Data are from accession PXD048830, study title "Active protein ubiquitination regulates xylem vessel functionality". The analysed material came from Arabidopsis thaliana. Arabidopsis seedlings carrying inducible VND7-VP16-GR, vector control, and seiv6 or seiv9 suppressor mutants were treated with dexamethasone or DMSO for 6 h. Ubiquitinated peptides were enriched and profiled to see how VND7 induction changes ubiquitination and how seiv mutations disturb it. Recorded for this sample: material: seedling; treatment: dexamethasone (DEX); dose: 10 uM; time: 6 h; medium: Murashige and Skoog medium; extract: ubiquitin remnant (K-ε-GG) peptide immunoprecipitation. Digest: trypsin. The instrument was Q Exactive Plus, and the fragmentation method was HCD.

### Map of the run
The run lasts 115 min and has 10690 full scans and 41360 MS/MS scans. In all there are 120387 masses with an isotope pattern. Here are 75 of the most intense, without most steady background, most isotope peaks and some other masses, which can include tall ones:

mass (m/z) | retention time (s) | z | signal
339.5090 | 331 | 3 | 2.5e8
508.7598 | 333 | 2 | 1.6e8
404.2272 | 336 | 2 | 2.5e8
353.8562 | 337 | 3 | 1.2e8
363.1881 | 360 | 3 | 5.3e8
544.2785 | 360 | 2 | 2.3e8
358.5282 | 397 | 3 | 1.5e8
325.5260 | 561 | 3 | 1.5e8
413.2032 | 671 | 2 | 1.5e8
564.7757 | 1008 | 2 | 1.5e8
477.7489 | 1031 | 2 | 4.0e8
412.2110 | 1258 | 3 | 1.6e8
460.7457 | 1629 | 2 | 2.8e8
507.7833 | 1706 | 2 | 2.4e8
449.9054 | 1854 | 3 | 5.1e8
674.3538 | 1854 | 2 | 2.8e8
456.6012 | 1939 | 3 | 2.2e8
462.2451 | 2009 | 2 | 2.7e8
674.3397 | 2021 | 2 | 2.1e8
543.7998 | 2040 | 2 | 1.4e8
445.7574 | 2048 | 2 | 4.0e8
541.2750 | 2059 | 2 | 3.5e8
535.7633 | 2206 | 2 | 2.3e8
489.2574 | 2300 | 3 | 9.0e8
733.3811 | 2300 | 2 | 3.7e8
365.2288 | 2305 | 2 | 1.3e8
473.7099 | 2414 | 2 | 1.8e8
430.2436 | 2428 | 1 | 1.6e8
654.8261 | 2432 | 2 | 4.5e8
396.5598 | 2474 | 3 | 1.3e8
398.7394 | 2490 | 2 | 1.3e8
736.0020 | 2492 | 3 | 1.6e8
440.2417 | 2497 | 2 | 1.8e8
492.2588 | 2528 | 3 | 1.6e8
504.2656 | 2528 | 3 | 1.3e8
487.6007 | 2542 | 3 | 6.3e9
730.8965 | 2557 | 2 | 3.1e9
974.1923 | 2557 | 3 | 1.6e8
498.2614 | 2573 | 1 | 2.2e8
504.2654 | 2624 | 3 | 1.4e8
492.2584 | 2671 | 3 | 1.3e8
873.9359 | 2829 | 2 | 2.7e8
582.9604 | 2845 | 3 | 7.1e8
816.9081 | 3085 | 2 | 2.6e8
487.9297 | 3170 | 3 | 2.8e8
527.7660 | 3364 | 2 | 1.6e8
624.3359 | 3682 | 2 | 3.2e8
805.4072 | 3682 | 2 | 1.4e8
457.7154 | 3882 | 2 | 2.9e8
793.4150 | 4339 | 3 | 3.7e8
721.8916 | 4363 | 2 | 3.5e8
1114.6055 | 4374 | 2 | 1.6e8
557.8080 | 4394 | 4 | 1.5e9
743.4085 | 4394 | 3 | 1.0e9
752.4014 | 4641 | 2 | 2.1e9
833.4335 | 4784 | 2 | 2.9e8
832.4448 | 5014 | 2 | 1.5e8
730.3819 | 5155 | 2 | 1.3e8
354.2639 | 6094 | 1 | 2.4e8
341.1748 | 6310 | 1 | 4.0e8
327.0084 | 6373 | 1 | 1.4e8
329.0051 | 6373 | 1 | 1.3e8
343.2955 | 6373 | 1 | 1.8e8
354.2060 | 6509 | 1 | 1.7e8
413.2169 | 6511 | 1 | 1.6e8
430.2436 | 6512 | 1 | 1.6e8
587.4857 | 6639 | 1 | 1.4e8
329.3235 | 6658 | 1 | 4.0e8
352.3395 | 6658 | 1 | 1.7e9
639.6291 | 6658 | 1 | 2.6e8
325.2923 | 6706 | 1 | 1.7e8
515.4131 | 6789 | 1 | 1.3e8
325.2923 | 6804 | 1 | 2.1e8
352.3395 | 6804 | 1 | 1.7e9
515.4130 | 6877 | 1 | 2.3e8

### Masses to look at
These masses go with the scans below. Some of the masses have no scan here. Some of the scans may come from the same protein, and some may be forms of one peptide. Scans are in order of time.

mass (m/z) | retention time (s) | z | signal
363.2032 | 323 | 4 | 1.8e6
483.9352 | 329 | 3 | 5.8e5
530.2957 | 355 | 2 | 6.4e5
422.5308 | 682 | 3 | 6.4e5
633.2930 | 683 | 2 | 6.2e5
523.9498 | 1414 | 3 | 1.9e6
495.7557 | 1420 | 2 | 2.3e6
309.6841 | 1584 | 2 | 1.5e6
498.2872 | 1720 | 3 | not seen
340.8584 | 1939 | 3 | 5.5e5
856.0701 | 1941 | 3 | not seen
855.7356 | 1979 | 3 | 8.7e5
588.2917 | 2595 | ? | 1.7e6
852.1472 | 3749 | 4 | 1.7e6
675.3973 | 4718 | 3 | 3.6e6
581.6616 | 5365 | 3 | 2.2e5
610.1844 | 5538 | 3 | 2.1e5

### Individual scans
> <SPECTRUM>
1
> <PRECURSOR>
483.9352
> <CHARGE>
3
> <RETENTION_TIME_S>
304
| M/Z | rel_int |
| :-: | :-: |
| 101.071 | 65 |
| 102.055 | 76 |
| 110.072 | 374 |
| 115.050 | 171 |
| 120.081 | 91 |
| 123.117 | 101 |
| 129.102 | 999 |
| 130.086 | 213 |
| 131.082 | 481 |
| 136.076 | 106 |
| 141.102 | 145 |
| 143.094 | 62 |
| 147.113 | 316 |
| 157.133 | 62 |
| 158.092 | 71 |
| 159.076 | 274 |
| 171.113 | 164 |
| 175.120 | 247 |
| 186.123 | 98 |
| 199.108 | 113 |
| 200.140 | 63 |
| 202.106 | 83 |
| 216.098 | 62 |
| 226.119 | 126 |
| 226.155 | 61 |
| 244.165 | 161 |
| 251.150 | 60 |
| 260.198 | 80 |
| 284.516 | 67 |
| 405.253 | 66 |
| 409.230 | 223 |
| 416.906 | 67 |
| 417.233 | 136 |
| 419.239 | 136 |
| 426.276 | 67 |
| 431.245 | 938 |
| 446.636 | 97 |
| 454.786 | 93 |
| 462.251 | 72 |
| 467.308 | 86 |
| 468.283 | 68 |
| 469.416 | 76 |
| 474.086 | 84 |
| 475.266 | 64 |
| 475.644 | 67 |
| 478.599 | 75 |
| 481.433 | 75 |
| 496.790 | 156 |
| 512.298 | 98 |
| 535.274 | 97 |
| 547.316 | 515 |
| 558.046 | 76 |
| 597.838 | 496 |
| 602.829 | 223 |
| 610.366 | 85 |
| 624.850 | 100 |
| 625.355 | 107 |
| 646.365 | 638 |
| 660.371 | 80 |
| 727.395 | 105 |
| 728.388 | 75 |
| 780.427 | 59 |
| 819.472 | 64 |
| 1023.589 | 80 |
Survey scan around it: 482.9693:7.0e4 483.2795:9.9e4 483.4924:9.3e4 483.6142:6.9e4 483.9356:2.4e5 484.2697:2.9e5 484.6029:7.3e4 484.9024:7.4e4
Ion assignments: [(175.120, "y1"), (409.230, "y3"), (468.283, "y7^2"), (496.790, "y8^2"), (547.316, "y9^2"), (597.838, "y10^2"), (646.365, "y11^2"), (431.245, "y11^3"), (159.076, "b2"), (158.092, "y1-NH3"), (131.082, "a2"), (216.098, "internal TGG"), (110.072, "imm H")]
Proposed peptide: SAPTTGGVK(+114.04)KPHR, probability 70%; else SAPTTGGVKK(+114.04)PHR, probability 30%
The site of the modification is ambiguous.
From: Histone H3.3 (HTR4, P59169) (or a close relative)

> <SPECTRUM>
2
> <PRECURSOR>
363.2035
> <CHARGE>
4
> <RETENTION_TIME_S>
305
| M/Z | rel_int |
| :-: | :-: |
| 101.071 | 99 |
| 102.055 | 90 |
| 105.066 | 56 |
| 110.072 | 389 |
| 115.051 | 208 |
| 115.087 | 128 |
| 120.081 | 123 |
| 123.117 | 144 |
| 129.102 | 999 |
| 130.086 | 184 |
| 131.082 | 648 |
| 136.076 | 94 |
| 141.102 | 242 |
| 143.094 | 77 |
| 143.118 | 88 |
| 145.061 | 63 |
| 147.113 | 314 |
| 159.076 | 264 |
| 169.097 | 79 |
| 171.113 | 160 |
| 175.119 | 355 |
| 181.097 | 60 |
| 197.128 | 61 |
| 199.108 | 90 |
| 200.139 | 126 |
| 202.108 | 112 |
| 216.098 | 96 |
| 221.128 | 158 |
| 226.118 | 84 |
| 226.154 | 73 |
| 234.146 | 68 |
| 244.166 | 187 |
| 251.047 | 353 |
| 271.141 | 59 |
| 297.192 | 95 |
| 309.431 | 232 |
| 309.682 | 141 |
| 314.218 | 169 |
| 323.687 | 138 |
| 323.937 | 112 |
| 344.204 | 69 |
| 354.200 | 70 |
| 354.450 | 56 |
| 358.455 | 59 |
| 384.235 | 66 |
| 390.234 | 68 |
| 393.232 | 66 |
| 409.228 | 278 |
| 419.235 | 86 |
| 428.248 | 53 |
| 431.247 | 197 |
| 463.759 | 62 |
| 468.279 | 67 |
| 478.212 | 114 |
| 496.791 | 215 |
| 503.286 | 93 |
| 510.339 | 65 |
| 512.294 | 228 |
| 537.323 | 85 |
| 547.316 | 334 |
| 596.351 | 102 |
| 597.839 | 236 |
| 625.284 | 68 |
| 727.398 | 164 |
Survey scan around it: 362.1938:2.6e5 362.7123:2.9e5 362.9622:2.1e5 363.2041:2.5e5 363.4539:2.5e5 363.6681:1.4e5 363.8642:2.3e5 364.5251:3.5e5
Ion assignments: [(175.119, "y1"), (409.228, "y3"), (537.323, "y4"), (390.234, "y5^2"), (468.279, "y7^2"), (496.791, "y8^2"), (547.316, "y9^2"), (597.839, "y10^2"), (431.247, "y11^3"), (323.687, "y11^4"), (159.076, "b2"), (131.082, "a2"), (216.098, "internal TGG"), (110.072, "imm H"), (323.937, "y11^4 iso1")]
Proposed peptide: SAPTTGGVK(+114.04)KPHR, probability 90%; else SAPTTGGVKK(+114.04)PHR, probability 10%
The site of the modification is ambiguous.
From: Histone H3.3 (HTR4, P59169) (or a close relative)

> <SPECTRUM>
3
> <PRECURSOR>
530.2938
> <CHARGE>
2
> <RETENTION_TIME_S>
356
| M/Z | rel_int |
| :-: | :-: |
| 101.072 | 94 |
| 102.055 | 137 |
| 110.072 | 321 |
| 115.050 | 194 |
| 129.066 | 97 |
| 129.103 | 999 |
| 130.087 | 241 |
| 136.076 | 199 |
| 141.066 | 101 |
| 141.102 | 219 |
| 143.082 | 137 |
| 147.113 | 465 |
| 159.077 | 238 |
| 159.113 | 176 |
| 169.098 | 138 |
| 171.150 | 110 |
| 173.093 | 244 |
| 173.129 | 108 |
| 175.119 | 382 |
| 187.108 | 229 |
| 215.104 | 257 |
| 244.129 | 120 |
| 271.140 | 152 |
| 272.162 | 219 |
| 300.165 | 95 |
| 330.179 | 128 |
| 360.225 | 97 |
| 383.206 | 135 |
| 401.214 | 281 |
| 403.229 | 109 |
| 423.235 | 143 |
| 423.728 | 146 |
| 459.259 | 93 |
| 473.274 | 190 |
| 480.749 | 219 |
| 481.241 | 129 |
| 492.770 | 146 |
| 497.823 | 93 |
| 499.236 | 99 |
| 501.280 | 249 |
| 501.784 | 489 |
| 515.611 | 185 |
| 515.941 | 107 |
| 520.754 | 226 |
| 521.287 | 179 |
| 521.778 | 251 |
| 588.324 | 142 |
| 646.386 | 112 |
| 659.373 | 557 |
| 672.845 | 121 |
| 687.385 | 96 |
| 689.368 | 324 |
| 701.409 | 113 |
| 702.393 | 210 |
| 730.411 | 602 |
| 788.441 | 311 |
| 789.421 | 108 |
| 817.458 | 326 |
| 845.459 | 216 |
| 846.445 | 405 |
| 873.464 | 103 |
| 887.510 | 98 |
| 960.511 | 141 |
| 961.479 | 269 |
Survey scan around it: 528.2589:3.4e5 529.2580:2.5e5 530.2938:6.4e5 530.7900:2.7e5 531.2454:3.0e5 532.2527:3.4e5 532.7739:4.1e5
Ion assignments: [(147.113, "y1"), (360.225, "y4"), (659.373, "y7"), (730.411, "y8"), (330.179, "b2"), (401.214, "b3"), (300.165, "b5^2"), (129.103, "y1-H2O"), (130.087, "y1-NH3"), (383.206, "b3-H2O"), (481.241, "b4-NH3"), (521.287, "prec-H2O^2"), (521.778, "prec-NH3^2")]
Proposed peptide: K(+114.04)SAPTTGGVK, probability 99%
From: Histone H3.3 (HTR4, P59169) (or a close relative)

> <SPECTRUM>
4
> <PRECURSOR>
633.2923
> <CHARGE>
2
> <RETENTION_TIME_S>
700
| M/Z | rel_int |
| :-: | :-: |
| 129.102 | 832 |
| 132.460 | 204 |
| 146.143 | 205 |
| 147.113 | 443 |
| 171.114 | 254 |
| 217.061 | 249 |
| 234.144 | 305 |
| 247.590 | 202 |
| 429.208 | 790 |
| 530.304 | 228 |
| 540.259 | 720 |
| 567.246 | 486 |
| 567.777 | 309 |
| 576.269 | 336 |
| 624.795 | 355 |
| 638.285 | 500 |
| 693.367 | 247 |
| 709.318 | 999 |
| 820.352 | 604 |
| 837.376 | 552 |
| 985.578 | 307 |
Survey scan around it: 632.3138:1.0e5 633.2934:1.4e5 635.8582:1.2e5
Ion assignments: [(147.113, "y1"), (234.144, "y2"), (567.246, "y5"), (638.285, "y6"), (709.318, "y7"), (837.376, "y8"), (540.259, "y9^2"), (429.208, "b3"), (129.102, "y1-H2O"), (820.352, "y8-NH3")]
Proposed peptide: DAK(+114.04)QAASDMSK, probability 99%
From: Inorganic phosphate transporter 1-4 (PHT1-4, Q96303)

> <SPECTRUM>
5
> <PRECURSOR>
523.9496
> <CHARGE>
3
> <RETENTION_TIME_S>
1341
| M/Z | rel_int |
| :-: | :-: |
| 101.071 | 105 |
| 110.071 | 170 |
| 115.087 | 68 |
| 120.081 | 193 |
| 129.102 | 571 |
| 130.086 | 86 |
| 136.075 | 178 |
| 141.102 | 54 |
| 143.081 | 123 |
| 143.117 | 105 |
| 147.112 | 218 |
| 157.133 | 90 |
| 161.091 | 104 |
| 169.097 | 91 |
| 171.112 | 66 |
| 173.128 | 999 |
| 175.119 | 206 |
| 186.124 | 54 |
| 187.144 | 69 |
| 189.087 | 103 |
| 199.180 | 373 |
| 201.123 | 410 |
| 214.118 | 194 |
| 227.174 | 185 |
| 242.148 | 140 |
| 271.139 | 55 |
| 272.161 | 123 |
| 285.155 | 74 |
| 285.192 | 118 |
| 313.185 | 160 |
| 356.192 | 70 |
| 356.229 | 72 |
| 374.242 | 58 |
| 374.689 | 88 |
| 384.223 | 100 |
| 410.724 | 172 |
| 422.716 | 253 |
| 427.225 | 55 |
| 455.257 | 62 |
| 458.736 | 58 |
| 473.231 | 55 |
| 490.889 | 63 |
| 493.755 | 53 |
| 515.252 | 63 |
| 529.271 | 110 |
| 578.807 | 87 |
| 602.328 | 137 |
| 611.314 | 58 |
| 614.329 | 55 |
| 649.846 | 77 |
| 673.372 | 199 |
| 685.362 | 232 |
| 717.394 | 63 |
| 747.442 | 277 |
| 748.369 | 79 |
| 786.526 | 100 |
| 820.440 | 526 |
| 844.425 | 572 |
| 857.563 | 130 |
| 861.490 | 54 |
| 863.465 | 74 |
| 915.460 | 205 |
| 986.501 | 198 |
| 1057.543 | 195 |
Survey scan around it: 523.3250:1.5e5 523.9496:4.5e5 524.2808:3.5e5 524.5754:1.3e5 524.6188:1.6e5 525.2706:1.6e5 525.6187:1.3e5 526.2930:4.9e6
Ion assignments: [(175.119, "y1"), (844.425, "y7"), (422.716, "y7^2"), (915.460, "y8"), (986.501, "y9"), (493.755, "y9^2"), (1057.543, "y10"), (529.271, "y10^2"), (578.807, "y11^2"), (614.329, "y12^2"), (649.846, "y13^2"), (685.362, "y14^2"), (201.123, "b2"), (272.161, "b3"), (173.128, "a2"), (214.118, "internal AAA"), (242.148, "internal VAA"), (313.185, "internal VAAA")]
Proposed peptide: TVAAAVAAAPENSNKR, probability 99%
From: Pectinesterase/pectinesterase inhibitor 3 (PME3, O49006)

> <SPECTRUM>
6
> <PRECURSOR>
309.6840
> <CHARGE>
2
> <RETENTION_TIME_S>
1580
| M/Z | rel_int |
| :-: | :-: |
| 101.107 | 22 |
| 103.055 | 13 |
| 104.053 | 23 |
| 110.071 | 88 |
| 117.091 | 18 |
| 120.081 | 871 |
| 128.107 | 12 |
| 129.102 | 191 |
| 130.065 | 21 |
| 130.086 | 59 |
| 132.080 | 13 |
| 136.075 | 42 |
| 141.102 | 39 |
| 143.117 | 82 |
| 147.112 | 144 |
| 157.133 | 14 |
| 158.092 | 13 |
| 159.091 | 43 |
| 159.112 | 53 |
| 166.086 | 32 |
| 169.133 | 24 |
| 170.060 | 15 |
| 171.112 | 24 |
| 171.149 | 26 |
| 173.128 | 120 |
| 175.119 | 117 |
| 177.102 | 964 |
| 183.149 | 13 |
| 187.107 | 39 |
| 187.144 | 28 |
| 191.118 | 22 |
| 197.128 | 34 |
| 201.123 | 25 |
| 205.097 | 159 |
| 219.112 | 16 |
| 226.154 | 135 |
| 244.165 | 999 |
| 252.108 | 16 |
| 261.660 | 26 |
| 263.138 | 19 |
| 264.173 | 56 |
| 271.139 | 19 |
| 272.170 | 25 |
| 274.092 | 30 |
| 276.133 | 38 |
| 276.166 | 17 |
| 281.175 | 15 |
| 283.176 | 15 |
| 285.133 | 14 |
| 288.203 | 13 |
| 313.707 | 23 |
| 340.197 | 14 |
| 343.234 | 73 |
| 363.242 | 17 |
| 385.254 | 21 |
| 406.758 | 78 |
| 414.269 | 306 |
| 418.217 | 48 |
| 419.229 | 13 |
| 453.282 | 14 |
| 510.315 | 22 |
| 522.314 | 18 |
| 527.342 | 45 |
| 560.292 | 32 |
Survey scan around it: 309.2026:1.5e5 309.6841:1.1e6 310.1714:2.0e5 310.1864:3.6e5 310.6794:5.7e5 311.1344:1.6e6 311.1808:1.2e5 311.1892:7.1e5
Ion assignments: none made
Proposed peptide: no peptide assigned

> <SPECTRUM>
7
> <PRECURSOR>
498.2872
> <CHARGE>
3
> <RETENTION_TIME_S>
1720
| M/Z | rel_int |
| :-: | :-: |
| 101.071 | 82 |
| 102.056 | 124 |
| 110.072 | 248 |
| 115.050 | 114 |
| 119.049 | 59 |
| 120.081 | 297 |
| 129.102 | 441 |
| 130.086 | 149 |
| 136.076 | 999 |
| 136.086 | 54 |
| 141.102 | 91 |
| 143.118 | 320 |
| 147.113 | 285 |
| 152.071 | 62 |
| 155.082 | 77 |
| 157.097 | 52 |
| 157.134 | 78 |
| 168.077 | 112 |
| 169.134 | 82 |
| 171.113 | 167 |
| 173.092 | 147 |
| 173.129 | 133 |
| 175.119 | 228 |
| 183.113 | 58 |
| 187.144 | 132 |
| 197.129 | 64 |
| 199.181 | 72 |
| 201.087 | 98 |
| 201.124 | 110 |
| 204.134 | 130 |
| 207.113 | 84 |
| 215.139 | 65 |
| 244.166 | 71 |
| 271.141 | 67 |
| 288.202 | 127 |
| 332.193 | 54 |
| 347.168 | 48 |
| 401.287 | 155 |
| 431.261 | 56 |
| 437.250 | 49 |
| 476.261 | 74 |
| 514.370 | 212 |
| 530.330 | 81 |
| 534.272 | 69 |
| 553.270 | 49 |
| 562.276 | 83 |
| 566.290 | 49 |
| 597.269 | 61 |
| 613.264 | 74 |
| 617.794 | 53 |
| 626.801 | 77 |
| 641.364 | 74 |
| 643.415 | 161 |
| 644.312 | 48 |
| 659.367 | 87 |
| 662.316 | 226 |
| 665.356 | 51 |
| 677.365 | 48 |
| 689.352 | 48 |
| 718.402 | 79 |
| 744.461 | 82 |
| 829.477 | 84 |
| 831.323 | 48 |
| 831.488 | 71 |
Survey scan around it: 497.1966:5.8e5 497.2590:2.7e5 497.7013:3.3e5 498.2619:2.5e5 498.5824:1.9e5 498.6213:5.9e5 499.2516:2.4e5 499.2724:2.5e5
Ion assignments: [(175.119, "y1"), (288.202, "y2"), (401.287, "y3"), (514.370, "y4"), (643.415, "y5"), (744.461, "y6"), (831.488, "y7"), (101.071, "imm Q"), (102.056, "imm E"), (136.076, "imm Y")]
Proposed peptide: KYQK(+114.04)STELLIR, probability 65%; else KYQK(+114.04)STEILIR, probability 20%; else K(+114.04)YQKSTELLIR, probability 15%
From: Histone H3.3 (HTR4, P59169) (or a close relative)

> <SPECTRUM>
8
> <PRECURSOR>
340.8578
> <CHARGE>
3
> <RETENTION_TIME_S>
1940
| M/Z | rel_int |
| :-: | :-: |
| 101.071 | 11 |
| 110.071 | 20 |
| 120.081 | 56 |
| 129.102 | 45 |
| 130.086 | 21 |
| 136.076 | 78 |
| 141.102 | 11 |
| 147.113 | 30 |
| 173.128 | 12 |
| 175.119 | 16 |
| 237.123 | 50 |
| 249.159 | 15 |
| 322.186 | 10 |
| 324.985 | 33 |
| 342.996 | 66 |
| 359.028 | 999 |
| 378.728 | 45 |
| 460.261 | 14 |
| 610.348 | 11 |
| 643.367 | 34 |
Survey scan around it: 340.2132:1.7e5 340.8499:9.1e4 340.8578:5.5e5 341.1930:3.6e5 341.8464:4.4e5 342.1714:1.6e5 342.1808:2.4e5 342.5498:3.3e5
Ion assignments: [(147.113, "y1"), (643.367, "y5"), (322.186, "y5^2"), (378.728, "y6^2"), (460.261, "y7^2"), (129.102, "y1-H2O"), (130.086, "y1-NH3"), (237.123, "a2"), (136.076, "imm Y")]
Proposed peptide: TYLGRPWK, probability 90%
From: Pectinesterase/pectinesterase inhibitor 3 (PME3, O49006) (or a close relative)

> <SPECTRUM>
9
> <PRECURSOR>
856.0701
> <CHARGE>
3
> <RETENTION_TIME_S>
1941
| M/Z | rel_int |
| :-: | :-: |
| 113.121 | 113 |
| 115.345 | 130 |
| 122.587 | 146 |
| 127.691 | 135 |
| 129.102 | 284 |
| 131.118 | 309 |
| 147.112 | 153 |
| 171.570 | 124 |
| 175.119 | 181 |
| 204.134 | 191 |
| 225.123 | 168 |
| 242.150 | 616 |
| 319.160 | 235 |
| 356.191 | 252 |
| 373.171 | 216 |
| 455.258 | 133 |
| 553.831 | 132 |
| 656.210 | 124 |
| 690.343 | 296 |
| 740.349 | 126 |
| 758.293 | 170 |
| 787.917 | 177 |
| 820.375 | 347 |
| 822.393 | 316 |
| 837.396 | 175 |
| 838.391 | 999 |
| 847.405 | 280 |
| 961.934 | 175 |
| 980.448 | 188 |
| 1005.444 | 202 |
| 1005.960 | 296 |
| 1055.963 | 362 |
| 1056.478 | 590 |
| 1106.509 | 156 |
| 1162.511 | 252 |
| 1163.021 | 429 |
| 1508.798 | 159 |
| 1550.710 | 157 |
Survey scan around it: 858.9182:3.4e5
Ion assignments: [(147.112, "y1"), (980.448, "y10"), (1550.710, "y15"), (961.934, "y19^2"), (1005.444, "y20^2"), (1055.963, "y21^2"), (1162.511, "y23^2"), (242.150, "b2"), (356.191, "b3"), (455.258, "b4"), (129.102, "y1-H2O"), (225.123, "b2-NH3"), (1163.021, "y23^2 iso1")]
Proposed peptide: LQNVTSAEDGSGPSK(+114.04)STAVDDSASK at M+1, probability 85%
From: hypothetical protein (At5g39590, A0A178UH81)

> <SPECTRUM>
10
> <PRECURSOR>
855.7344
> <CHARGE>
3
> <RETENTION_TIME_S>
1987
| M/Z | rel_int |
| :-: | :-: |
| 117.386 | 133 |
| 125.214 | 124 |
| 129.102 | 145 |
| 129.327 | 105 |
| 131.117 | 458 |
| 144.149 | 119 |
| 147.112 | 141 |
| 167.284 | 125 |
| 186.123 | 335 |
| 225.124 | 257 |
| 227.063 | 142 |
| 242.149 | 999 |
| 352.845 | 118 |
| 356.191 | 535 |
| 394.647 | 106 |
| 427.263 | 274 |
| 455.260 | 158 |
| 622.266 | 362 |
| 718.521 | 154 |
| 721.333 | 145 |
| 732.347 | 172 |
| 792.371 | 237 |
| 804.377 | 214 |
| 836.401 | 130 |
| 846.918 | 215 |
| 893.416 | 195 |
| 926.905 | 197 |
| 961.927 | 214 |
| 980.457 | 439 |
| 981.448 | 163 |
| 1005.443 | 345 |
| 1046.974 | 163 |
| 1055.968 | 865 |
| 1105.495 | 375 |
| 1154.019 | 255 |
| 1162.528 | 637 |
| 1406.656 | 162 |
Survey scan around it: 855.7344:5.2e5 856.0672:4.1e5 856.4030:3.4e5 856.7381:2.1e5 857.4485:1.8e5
Ion assignments: [(147.112, "y1"), (622.266, "y6"), (721.333, "y7"), (792.371, "y8"), (893.416, "y9"), (980.457, "y10"), (732.347, "y14^2"), (804.377, "y16^2"), (961.927, "y19^2"), (1005.443, "y20^2"), (1055.968, "y21^2"), (1105.495, "y22^2"), (1162.528, "y23^2"), (242.149, "b2"), (356.191, "b3"), (455.260, "b4"), (129.102, "y1-H2O"), (1046.974, "y21-H2O^2"), (1154.019, "y23-NH3^2"), (225.124, "b2-NH3"), (427.263, "a4")]
Proposed peptide: LQNVTSAEDGSGPSK(+114.04)STAVDDSASK, probability 99%
From: hypothetical protein (At5g39590, A0A178UH81)

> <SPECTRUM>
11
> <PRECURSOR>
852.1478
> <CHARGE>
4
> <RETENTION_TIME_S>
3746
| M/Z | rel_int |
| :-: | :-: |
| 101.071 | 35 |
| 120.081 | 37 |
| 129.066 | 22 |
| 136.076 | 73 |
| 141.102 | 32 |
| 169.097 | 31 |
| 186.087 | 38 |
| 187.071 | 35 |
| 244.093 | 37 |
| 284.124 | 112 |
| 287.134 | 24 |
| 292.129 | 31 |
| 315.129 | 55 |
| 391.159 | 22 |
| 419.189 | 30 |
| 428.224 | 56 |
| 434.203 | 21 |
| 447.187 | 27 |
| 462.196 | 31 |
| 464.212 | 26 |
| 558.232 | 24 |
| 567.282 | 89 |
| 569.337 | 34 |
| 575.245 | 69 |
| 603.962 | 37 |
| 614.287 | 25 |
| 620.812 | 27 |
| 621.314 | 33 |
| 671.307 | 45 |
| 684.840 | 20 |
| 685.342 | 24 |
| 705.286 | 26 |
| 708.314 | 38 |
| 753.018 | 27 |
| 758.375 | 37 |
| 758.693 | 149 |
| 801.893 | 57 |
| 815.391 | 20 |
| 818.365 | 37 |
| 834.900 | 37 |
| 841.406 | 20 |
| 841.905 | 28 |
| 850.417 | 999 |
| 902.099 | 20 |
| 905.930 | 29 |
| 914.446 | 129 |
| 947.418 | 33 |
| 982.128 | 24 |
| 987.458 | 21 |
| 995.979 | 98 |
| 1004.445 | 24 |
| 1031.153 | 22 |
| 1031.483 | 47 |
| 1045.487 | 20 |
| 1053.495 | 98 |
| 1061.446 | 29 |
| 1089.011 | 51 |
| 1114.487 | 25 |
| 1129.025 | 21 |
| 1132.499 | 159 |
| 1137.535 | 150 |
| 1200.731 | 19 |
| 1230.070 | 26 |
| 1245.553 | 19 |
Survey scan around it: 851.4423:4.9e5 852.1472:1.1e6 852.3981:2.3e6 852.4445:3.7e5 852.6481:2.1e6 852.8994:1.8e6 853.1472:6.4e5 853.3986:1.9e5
Ion assignments: none made
Proposed peptide: unknown

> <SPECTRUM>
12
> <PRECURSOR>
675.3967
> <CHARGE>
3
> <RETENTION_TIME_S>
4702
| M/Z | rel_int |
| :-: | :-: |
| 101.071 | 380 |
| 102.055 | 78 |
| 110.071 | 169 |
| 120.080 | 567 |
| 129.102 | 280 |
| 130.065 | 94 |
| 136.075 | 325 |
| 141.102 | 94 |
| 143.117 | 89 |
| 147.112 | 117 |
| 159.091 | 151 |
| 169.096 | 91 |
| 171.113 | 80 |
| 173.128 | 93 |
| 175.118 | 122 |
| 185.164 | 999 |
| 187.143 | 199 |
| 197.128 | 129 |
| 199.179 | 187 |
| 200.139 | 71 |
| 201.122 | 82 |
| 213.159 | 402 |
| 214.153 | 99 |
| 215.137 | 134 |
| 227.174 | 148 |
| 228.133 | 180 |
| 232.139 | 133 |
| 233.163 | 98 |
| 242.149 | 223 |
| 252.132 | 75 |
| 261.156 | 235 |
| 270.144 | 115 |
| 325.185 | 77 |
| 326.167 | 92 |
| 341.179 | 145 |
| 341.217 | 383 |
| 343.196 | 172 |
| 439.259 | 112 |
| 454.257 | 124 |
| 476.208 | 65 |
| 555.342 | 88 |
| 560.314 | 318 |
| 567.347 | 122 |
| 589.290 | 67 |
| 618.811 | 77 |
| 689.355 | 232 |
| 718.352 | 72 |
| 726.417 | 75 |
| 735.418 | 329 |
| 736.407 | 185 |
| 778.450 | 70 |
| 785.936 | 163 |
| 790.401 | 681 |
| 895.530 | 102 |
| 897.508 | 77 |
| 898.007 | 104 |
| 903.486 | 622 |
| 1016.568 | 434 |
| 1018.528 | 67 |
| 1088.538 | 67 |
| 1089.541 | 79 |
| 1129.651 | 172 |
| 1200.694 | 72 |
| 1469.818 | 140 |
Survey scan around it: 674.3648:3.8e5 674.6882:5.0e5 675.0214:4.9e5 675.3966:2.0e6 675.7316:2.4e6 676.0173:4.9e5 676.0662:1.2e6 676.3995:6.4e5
Ion assignments: [(147.112, "y1"), (261.156, "y3"), (560.314, "y5"), (689.355, "y6"), (790.401, "y7"), (903.486, "y8"), (1016.568, "y9"), (1129.651, "y10"), (1200.694, "y11"), (1469.818, "y14"), (735.418, "y14^2"), (785.936, "y15^2"), (213.159, "b2"), (341.217, "b3"), (555.342, "b5"), (895.530, "b9"), (129.102, "y1-H2O"), (726.417, "y14-H2O^2"), (897.508, "y17-H2O^2"), (898.007, "y17-NH3^2"), (185.164, "a2"), (141.102, "internal PA-CO"), (169.096, "internal PA"), (187.143, "internal LT-CO"), (197.128, "internal LT-H2O"), (199.179, "internal IL-CO"), (200.139, "internal VQ-CO"), (214.153, "internal QL-CO"), (215.137, "internal LT"), (227.174, "internal IL"), (228.133, "internal VQ"), (242.149, "internal QL"), (252.132, "internal TPA-H2O"), (270.144, "internal TPA"), (325.185, "internal QLT-H2O"), (341.179, "internal PATA"), (343.196, "internal QLT"), (567.347, "internal PATAIL"), (101.071, "imm Q"), (102.055, "imm E")]
Proposed peptide: LVQLTPATAILLTEGK(+114.04)GGK, probability 99%
From: Copper-transporting ATPase RAN1 (RAN1, Q9S7J8)

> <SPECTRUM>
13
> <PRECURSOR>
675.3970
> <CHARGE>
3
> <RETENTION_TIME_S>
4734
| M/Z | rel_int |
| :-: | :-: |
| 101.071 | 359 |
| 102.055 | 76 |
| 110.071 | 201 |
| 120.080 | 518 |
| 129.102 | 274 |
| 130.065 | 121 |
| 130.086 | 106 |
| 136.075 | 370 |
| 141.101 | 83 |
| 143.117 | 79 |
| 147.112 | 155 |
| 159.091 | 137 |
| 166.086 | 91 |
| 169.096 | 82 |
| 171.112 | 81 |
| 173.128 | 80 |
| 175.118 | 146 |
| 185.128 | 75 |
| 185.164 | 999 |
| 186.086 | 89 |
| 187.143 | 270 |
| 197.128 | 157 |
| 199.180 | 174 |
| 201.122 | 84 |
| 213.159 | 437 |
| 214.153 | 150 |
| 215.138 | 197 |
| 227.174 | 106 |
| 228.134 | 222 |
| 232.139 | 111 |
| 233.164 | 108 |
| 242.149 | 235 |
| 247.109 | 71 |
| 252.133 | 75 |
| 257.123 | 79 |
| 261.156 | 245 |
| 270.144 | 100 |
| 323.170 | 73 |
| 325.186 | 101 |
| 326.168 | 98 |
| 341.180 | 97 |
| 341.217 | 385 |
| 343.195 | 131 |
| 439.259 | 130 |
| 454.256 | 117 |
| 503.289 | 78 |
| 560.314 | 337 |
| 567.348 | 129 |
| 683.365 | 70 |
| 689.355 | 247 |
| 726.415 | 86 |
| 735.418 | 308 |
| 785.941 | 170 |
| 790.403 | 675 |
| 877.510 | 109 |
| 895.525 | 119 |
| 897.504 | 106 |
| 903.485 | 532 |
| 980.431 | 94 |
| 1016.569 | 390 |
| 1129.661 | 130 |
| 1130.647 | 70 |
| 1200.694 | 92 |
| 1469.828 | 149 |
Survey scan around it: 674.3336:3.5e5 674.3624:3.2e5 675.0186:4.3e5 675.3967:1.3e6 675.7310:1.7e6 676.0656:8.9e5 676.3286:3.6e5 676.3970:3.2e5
Same precursor as scan 12. Recurring here: that scan's y7, y8, y9, y10, y11, y14, y14^2 and y15^2.
Ion assignments: [(147.112, "y1"), (261.156, "y3"), (503.289, "y4"), (560.314, "y5"), (689.355, "y6"), (790.403, "y7"), (903.485, "y8"), (1016.569, "y9"), (1129.661, "y10"), (1200.694, "y11"), (1469.828, "y14"), (735.418, "y14^2"), (785.941, "y15^2"), (213.159, "b2"), (341.217, "b3"), (895.525, "b9"), (129.102, "y1-H2O"), (130.086, "y1-NH3"), (726.415, "y14-H2O^2"), (897.504, "y17-H2O^2"), (877.510, "b9-H2O"), (185.164, "a2"), (141.101, "internal PA-CO"), (169.096, "internal PA"), (185.128, "internal AI"), (187.143, "internal LT-CO"), (197.128, "internal LT-H2O"), (199.180, "internal IL-CO"), (214.153, "internal QL-CO"), (215.138, "internal LT"), (227.174, "internal IL"), (228.134, "internal VQ"), (242.149, "internal QL"), (252.133, "internal TPA-H2O"), (270.144, "internal TPA"), (325.186, "internal QLT-H2O"), (341.180, "internal PATA"), (343.195, "internal QLT"), (567.348, "internal PATAIL"), (101.071, "imm Q"), (102.055, "imm E")]
Proposed peptide: LVQLTPATAILLTEGK(+114.04)GGK, probability 99%
From: Copper-transporting ATPase RAN1 (RAN1, Q9S7J8)

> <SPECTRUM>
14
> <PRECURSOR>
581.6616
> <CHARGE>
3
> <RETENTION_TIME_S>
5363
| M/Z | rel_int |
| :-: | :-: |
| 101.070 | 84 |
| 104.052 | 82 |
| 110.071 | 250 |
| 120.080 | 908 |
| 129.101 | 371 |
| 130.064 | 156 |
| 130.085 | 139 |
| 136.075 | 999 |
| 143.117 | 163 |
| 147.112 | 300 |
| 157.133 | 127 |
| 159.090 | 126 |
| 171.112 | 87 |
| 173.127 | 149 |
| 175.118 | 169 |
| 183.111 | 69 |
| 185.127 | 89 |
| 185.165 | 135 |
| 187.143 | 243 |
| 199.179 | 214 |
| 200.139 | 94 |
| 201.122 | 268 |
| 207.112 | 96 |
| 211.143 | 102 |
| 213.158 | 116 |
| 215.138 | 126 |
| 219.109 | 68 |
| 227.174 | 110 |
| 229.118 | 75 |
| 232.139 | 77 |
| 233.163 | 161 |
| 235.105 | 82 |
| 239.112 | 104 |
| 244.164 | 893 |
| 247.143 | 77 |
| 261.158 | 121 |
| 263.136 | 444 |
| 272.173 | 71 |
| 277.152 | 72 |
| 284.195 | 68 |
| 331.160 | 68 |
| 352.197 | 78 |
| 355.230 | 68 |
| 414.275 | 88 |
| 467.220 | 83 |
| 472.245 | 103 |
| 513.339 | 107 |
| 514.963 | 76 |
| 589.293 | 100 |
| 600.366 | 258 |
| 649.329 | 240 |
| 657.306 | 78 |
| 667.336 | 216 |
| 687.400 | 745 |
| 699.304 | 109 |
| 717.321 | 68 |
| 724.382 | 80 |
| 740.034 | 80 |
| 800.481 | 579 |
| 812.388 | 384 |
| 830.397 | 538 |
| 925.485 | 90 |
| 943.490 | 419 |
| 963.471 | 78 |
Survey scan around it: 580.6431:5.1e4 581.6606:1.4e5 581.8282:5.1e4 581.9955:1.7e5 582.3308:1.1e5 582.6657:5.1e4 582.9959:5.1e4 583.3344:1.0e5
Ion assignments: [(147.112, "y1"), (244.164, "y2"), (513.339, "y5"), (600.366, "y6"), (687.400, "y7"), (800.481, "y8"), (239.112, "b2"), (352.197, "b3"), (467.220, "b4"), (667.336, "b6"), (830.397, "b7"), (943.490, "b8"), (472.245, "b8^2"), (129.101, "y1-H2O"), (130.085, "y1-NH3"), (649.329, "b6-H2O"), (812.388, "b7-H2O"), (143.117, "internal GL-CO"), (171.112, "internal GL"), (173.127, "internal LS-CO"), (183.111, "internal LS-H2O"), (199.179, "internal LL-CO"), (201.122, "internal LS"), (211.143, "internal LP"), (227.174, "internal LL"), (229.118, "internal LD"), (277.152, "internal YL"), (331.160, "internal SSVG"), (110.071, "imm H"), (136.075, "imm Y")]
Proposed peptide: THLDLSYLLSSVGLPK, probability 99%
From: Ferredoxin-dependent glutamate synthase 2, chloroplastic (GLU2, Q9T0P4)

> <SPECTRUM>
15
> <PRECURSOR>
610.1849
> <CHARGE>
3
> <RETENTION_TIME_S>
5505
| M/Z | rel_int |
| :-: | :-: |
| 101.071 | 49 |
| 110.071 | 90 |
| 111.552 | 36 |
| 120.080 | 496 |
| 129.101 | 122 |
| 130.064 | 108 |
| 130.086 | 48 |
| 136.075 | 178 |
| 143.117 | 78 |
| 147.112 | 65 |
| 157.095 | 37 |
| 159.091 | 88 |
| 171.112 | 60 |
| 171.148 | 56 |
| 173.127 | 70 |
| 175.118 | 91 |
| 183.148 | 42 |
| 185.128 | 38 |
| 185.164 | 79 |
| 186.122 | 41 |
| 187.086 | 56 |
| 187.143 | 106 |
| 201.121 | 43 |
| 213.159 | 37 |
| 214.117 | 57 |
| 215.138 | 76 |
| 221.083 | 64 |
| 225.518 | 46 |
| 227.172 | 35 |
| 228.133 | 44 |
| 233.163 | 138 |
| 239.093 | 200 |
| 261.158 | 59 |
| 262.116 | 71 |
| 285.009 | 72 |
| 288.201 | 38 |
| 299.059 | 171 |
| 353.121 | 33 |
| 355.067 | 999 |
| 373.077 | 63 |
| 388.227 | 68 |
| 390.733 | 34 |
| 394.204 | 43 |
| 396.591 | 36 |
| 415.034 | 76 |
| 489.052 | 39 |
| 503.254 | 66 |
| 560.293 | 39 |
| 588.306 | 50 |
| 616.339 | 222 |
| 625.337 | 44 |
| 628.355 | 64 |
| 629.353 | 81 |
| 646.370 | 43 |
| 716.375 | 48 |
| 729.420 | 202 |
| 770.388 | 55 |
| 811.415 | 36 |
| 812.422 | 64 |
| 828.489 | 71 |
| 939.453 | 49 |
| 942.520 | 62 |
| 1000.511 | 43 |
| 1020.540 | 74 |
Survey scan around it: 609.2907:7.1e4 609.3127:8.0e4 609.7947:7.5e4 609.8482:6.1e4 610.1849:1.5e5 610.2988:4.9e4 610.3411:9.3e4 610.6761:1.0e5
Ion assignments: none made
Proposed peptide: no confident match

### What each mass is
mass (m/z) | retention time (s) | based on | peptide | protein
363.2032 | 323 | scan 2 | SAPTTGGVK(+114.04)KPHR (site uncertain) | HTR4 (or a close relative)
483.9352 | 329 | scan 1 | SAPTTGGVK(+114.04)KPHR (site uncertain) | HTR4 (or a close relative)
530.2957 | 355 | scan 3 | K(+114.04)SAPTTGGVK | HTR4 (or a close relative)
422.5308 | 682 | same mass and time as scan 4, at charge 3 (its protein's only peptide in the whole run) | DAK(+114.04)QAASDMSK | PHT1-4 (rests on one peptide)
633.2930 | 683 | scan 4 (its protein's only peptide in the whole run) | DAK(+114.04)QAASDMSK | PHT1-4 (rests on one peptide)
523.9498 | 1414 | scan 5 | TVAAAVAAAPENSNKR | PME3
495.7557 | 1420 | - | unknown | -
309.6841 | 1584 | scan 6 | unknown | -
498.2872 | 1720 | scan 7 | KYQK(+114.04)STELLIR (site uncertain) | HTR4 (or a close relative)
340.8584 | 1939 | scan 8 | TYLGRPWK | PME3 (or a close relative)
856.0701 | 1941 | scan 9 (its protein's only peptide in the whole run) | LQNVTSAEDGSGPSK(+114.04)STAVDDSASK at M+1 | hypothetical protein (A0A178UH81) (rests on one peptide)
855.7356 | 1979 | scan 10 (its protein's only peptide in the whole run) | LQNVTSAEDGSGPSK(+114.04)STAVDDSASK | hypothetical protein (A0A178UH81) (rests on one peptide)
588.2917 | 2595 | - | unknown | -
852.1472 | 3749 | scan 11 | unknown | -
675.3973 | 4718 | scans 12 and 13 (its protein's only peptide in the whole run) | LVQLTPATAILLTEGK(+114.04)GGK | RAN1 (rests on one peptide)
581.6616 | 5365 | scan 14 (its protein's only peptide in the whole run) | THLDLSYLLSSVGLPK | GLU2 (rests on one peptide)
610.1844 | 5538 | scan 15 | unknown | -

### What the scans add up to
- Scans 1, 2, 3 and 7: 3 peptides of Histone H3.3 (HTR4, P59169). These scans cover residues 28-41 and 54-64 of its 136 residues. Each could also come from a close relative.
- Scans 5 and 8: 2 peptides of Pectinesterase/pectinesterase inhibitor 3 (PME3, O49006). These scans cover residues 294-309 and 494-501 of its 592 residues. 1 of the peptides could also come from a close relative.